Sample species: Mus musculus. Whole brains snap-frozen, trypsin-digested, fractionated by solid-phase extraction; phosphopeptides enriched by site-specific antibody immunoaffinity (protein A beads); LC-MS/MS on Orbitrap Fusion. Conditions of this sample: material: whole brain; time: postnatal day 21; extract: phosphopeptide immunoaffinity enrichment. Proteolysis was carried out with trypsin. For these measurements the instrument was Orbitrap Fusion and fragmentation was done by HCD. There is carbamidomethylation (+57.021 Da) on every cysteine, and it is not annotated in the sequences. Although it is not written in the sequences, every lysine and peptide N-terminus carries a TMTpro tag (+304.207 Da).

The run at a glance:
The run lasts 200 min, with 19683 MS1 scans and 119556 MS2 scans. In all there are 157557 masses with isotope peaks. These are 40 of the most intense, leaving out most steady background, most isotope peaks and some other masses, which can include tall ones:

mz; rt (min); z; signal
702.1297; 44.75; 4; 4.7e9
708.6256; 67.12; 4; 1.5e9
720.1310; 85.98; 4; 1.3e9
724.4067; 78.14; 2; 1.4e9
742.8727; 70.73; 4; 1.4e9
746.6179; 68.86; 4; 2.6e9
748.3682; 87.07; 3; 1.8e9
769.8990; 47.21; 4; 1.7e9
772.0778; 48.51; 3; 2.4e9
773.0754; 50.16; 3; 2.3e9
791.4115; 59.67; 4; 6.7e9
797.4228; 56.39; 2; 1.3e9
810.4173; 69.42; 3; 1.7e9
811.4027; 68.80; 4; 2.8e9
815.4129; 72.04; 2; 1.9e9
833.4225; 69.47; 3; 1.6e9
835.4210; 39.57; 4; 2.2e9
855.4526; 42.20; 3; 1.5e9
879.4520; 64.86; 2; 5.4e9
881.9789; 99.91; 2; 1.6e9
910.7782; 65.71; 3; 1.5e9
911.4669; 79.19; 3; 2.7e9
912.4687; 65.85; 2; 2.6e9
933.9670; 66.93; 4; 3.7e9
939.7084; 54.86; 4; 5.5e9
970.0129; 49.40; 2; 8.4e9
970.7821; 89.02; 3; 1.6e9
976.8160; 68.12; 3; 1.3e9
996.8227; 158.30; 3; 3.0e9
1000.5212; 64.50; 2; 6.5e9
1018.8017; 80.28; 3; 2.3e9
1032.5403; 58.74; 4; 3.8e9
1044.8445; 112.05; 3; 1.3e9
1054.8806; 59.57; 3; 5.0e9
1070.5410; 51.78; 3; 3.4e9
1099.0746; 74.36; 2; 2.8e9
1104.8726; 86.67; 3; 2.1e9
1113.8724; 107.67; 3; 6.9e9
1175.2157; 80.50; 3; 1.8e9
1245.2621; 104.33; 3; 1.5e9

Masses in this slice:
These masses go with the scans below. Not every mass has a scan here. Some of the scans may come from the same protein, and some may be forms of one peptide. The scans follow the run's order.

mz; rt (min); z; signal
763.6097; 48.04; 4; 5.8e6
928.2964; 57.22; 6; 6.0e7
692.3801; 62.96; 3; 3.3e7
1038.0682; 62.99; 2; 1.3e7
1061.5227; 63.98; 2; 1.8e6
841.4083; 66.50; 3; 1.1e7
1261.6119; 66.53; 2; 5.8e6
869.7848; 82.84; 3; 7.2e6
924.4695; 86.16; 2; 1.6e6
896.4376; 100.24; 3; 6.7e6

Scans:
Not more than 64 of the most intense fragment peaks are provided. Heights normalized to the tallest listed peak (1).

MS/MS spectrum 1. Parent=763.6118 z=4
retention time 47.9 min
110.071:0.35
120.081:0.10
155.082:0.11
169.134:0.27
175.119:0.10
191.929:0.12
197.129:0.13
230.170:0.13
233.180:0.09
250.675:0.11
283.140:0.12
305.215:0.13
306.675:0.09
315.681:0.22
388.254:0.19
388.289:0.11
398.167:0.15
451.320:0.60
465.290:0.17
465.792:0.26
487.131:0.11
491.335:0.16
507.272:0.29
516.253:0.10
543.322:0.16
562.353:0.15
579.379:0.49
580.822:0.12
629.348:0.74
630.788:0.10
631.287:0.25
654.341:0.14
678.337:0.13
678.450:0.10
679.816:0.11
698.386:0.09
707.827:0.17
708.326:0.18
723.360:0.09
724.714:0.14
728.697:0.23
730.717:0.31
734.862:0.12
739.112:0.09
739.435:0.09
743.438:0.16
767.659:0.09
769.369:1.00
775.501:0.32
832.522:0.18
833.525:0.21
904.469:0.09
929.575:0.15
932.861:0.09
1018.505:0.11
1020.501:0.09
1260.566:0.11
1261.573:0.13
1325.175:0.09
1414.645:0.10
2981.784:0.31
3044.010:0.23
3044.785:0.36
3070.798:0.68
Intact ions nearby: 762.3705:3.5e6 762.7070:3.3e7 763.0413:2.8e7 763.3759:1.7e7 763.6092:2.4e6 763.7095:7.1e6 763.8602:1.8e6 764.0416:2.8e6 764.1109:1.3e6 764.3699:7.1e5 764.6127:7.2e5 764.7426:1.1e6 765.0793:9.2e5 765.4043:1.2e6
Peaks accounted for: immonium H (110.071); immonium F (120.081); y1 (175.119); PGQ internal (283.140); whole tag (305.215); DPGQ internal (398.167); b2 (507.272); y5-H3PO4 (516.253); y8-H3PO4++ (580.822); y9-H3PO4++ (629.348); b3 (654.341); y9++ (678.337); b4 (769.369)
Likeliest peptide: SDFDPGQDTYQHPPKDSS[Phospho]GQR as its M+1 isotope
Confidence in the match: 0.45
Alternative assignments: SDFDPGQDTYQHPPKDS[Phospho]SGQR as its M+1 isotope [0.45]

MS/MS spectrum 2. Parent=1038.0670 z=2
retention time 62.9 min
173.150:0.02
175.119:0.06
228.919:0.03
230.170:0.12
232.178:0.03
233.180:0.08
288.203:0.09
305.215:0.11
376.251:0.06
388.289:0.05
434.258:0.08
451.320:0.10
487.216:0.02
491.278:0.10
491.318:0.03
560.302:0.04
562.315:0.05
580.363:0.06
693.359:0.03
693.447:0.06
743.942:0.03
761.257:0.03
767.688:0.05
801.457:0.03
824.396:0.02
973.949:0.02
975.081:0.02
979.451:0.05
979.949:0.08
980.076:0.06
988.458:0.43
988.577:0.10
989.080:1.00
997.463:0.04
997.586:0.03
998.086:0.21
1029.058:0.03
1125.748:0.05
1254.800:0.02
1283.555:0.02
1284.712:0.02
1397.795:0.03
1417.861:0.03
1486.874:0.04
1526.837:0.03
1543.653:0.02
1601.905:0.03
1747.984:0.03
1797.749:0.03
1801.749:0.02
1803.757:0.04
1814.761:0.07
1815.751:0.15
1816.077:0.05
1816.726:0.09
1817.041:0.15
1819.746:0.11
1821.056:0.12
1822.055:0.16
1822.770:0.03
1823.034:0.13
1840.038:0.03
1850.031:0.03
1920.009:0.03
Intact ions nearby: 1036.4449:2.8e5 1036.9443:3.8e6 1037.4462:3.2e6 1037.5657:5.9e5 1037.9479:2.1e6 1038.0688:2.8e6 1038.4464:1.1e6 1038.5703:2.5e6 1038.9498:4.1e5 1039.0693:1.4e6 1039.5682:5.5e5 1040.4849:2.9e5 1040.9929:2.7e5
Peaks accounted for: whole tag (305.215); b1 (376.251); y1 (451.320); b2 (491.278); b3-H3PO4 (560.302); y2 (580.363); y3 (693.447); y7-H3PO4++ (743.942); y8-H3PO4++ (801.457); precursor-H3PO4++ (989.080); precursor-H2O++ (1029.058); y4 (1125.748); y5 (1254.800); b6-H3PO4 (1284.712); b7-H3PO4 (1397.795); y6 (1417.861); y7-H3PO4 (1486.874); b8-H3PO4 (1526.837); y8-H3PO4 (1601.905)
Likeliest peptide: ADS[Phospho]YEKLEK
Confidence in the match: 0.99

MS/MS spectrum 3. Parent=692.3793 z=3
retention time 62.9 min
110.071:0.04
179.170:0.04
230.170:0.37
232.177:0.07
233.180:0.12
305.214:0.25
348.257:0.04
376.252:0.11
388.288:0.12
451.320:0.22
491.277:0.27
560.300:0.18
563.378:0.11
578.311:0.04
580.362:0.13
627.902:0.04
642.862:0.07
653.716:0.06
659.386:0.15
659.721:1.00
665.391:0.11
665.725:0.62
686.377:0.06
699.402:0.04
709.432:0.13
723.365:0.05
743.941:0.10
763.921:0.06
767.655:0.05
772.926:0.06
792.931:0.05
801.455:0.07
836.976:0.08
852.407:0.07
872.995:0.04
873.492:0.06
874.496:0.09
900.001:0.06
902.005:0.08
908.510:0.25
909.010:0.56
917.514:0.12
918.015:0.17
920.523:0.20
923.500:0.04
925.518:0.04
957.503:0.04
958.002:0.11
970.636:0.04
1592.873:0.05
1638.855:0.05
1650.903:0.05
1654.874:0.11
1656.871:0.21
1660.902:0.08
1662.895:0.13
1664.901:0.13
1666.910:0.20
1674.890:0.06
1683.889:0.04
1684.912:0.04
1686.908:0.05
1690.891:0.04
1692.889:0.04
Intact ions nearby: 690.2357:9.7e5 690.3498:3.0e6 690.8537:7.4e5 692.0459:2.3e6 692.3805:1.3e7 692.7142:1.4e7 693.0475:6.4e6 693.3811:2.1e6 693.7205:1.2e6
The same neutral mass as scan 2, in a different charge state and at about the same time. Recurring here: that scan's b1, b2, y1 and y2.
Peaks accounted for: whole tag (305.214); a1 (348.257); b1 (376.252); y1 (451.320); b2 (491.277); b3-H3PO4 (560.300); y4++ (563.378); y2 (580.362); y5++ (627.902); b6-H3PO4++ (642.862); precursor-H3PO4+++ (659.721); precursor-H2O+++ (686.377); b7-H3PO4++ (699.402); y6++ (709.432); b4-H3PO4 (723.365); y7-H3PO4++ (743.941); b8-H3PO4++ (763.921); y7++ (792.931); y8-H3PO4++ (801.455); b5-H3PO4 (852.407)
Likeliest peptide: ADS[Phospho]YEKLEK
Confidence in the match: 0.99

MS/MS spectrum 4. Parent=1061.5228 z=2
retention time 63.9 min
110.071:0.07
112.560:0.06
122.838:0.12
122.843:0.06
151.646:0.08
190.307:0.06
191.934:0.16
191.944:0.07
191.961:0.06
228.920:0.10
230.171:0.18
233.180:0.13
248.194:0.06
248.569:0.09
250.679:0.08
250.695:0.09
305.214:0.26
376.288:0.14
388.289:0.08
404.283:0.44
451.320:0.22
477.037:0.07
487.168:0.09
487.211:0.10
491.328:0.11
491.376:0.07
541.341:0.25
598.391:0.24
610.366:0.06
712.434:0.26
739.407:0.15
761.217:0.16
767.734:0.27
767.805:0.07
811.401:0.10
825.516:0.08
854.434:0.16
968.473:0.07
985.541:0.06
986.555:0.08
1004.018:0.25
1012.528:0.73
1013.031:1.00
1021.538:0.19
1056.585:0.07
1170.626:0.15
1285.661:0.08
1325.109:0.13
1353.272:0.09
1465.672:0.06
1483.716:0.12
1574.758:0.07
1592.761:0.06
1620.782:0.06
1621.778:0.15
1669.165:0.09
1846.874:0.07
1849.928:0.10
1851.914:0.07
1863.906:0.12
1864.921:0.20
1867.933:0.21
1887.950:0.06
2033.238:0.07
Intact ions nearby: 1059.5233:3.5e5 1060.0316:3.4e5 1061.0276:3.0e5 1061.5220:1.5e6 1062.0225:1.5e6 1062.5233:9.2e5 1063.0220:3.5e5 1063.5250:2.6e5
Peaks accounted for: immonium H (110.071); whole tag (305.214); a1 (376.288); b1 (404.283); y1 (451.320); b2 (541.341); y2 (598.391); b3-H3PO4 (610.366); y3 (712.434); b4-H3PO4 (739.407); y4 (825.516); b5-H3PO4 (854.434); b6-H3PO4 (968.473); y5 (985.541); precursor-H3PO4++ (1012.528); precursor-H3PO4++ isotope (1013.031); y6 (1056.585); y7 (1170.626); y8 (1285.661); y10-H3PO4 (1483.716); y11-H3PO4 (1620.782)
Likeliest peptide: VHS[Phospho]EN[Deamidated]NACINFK
Confidence in the match: 0.90

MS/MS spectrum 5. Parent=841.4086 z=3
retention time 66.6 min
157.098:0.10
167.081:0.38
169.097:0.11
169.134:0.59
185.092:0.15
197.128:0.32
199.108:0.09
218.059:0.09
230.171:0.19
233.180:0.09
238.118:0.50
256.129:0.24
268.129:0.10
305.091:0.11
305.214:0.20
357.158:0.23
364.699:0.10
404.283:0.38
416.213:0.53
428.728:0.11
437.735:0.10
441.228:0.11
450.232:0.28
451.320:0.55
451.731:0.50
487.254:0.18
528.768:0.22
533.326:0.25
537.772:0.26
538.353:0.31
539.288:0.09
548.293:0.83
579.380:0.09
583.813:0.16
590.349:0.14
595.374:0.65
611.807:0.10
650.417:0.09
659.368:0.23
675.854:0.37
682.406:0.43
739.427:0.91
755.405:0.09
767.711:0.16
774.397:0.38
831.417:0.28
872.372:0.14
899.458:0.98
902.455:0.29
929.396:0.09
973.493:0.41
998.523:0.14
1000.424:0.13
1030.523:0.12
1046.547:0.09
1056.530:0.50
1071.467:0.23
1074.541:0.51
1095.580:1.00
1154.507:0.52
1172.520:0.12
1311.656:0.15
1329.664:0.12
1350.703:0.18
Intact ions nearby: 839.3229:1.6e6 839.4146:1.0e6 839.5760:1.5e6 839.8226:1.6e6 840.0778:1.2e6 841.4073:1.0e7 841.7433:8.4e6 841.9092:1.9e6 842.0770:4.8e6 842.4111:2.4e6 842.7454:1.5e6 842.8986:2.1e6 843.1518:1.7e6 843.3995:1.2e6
Peaks accounted for: PS-CO internal (157.098); PS-H2O internal (167.081); AP internal (169.097); PV-CO internal (169.134); PS internal (185.092); PV internal (197.128); TP internal (199.108); CG internal (218.059); PSA-H2O internal (238.118); PSA internal (256.129); CGS internal (305.091); whole tag (305.214); PVC internal (357.158); b1 (404.283); y6-H2O++ (441.228); y6++ (450.232); y1 (451.320); b2 (533.326); y2 (538.353); y8-H2O++ (539.288); y8++ (548.293); y9++ (583.813); b3 (590.349); y3 (595.374); b4-H3PO4 (659.368); y11++ (675.854); y4 (682.406); y5 (739.427); y6 (899.458); y7 (998.523); y8 (1095.580); b9-NH3 (1154.507); y11 (1350.703)
Likeliest peptide: VEGS[Phospho]NGAATPSAPVCGSGSK as its M+1 isotope
Confidence in the match: 0.90

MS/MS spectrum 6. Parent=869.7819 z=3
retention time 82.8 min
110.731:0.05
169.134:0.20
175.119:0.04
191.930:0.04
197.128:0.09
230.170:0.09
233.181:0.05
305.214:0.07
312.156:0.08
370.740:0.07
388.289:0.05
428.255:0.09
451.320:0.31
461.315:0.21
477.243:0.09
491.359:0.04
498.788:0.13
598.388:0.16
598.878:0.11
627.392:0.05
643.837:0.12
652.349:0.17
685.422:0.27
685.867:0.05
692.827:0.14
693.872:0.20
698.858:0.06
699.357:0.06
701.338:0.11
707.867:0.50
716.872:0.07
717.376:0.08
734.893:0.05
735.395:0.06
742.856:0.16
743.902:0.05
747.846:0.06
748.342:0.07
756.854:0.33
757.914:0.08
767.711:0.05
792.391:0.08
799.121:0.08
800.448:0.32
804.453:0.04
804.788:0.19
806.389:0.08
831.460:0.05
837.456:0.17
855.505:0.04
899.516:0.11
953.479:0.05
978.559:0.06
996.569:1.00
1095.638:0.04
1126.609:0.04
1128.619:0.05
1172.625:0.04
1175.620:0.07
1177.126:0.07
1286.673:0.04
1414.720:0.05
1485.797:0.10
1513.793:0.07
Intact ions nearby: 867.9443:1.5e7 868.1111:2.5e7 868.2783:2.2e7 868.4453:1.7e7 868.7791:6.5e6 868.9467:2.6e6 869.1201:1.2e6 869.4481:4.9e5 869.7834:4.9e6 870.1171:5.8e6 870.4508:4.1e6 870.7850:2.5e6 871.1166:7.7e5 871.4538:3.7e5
Peaks accounted for: VP-CO internal (169.134); VP internal (197.128); whole tag (305.214); PVD internal (312.156); b4-H3PO4++ (370.740); b5-H3PO4++ (428.255); y1 (451.320); b1 (461.315); b5++ (477.243); y6++ (498.788); y2 (598.388); b3-H3PO4 (627.392); b9-H3PO4++ (643.837); y3 (685.422); b9++ (692.827); b10-H3PO4++ (707.867); b10-H2O++ (747.846); b10-NH3++ (748.342); b10++ (756.854); y4 (800.448); b11++ (806.389); b5-H3PO4 (855.505); y5 (899.516); b5 (953.479); y6-H2O (978.559); y6 (996.569); y7 (1095.638); b8-H3PO4 (1172.625); b9-H3PO4 (1286.673); b10-H3PO4 (1414.720); b11-H3PO4 (1513.793)
Likeliest peptide: RPS[Phospho]LDSTENQVPVDSFK
Confidence in the match: 0.99

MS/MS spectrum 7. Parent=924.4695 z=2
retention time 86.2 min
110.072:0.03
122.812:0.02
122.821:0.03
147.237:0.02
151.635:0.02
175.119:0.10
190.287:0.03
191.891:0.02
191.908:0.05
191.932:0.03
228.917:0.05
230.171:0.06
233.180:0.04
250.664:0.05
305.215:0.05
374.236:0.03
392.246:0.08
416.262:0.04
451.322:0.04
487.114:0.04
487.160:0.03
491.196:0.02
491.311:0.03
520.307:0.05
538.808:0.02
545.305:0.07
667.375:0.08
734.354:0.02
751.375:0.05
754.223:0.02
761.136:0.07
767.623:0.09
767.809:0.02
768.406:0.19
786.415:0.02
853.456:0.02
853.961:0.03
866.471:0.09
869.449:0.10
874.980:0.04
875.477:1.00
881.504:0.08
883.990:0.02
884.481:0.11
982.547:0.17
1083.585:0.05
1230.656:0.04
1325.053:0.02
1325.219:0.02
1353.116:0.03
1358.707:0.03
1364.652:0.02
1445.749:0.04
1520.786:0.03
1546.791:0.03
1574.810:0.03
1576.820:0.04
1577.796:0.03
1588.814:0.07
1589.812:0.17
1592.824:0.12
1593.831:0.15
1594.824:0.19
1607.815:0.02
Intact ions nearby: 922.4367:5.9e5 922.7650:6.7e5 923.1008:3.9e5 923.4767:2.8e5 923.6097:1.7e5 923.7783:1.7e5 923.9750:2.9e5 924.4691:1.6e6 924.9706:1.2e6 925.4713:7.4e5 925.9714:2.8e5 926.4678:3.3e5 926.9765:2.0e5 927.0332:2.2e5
Peaks accounted for: y1 (175.119); whole tag (305.215); b1 (392.246); y3 (416.262); b2 (520.307); y4 (545.305); b3 (667.375); y8-H3PO4 (869.449); precursor-H3PO4++ (875.477); b5 (881.504); b6 (982.547); y10-H3PO4 (1083.585); y11-H3PO4 (1230.656); y12-H3PO4 (1358.707)
Likeliest peptide: SQFTITPGS[Phospho]EQIR
Confidence in the match: 0.65
Alternative assignments: SQFTIT[Phospho]PGSEQIR [0.30]

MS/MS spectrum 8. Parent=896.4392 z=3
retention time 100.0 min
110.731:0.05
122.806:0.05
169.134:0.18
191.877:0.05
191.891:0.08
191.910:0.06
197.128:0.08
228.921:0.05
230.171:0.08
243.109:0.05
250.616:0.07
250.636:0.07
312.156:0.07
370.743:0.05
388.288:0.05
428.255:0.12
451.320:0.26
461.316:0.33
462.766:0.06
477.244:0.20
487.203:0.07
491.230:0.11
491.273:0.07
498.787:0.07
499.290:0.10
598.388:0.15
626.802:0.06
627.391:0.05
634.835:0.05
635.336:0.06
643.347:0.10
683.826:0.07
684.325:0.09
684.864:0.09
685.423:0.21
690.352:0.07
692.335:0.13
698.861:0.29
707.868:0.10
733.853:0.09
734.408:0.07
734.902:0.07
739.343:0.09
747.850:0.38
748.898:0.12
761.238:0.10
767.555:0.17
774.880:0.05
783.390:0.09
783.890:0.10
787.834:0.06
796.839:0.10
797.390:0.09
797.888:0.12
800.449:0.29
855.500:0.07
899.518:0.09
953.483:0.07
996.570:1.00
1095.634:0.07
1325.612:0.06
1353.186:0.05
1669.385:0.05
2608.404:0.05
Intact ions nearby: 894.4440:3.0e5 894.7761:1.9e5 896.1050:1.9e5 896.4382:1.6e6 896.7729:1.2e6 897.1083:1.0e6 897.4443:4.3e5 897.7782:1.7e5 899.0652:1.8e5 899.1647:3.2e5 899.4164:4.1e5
Compared with scan 6, this peptide measures about 79.97 Da heavier. Recurring here: that scan's y1, y2, y3, y4, y5, y6, y6++ and y7. Shifted by that mass, divided by the ion's charge: scan 6's b10++ to 796.839.
Peaks accounted for: VP-CO internal (169.134); VP internal (197.128); NQ internal (243.109); PVD internal (312.156); b4-H3PO4++ (370.743); b5-H3PO4++ (428.255); y1 (451.320); b1 (461.316); b5++ (477.244); y6++ (498.787); y2 (598.388); b8-H3PO4++ (626.802); b3-H3PO4 (627.391); b9-H3PO4++ (683.826); b9-H3PO4++ isotope (684.325); y3 (685.423); b10-H3PO4++ (747.850); b10-H2O++ (787.834); b10++ (796.839); b11-H3PO4++ (797.390); b11-H3PO4++ isotope (797.888); y4 (800.449); b5-H3PO4 (855.500); y5 (899.518); b5 (953.483); y6 (996.570); y7 (1095.634)
Likeliest peptide: RPS[Phospho]LDS[Phospho]TENQVPVDSFK
Confidence in the match: 0.65
Alternative assignments: RPS[Phospho]LDST[Phospho]ENQVPVDSFK [0.30]

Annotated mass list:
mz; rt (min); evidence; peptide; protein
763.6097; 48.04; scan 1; SDFDPGQDTYQHPPKDSS[Phospho]GQR as its M+1 isotope (site uncertain); Aco2
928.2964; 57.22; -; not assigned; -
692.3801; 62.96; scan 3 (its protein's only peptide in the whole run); ADS[Phospho]YEKLEK; Cdk14 (rests on one peptide)
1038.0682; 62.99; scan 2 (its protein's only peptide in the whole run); ADS[Phospho]YEKLEK; Cdk14 (rests on one peptide)
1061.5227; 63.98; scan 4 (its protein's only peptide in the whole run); VHS[Phospho]EN[Deamidated]NACINFK; Cdk14 (rests on one peptide)
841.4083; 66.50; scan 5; VEGS[Phospho]NGAATPSAPVCGSGSK as its M+1 isotope; Srcin1
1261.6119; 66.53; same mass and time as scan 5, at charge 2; VEGS[Phospho]NGAATPSAPVCGSGSK as its M+1 isotope; Srcin1
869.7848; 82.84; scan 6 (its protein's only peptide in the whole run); RPS[Phospho]LDSTENQVPVDSFK; Ret (rests on one peptide)
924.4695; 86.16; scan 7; SQFTITPGS[Phospho]EQIR (site uncertain); Aco2
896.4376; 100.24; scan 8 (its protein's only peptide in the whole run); RPS[Phospho]LDS[Phospho]TENQVPVDSFK (site uncertain); Ret (rests on one peptide)

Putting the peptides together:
- Scans 1 and 7: 2 peptides of Aconitate hydratase, mitochondrial (Aco2, Q99KI0). These scans cover residues 412-424 and 535-555 of its 780 residues.
- Scans 2, 3 and 4: 2 peptides of Cyclin-dependent kinase 14 (Cdk14, O35495). These scans cover residues 93-104 and 132-140 of its 469 residues.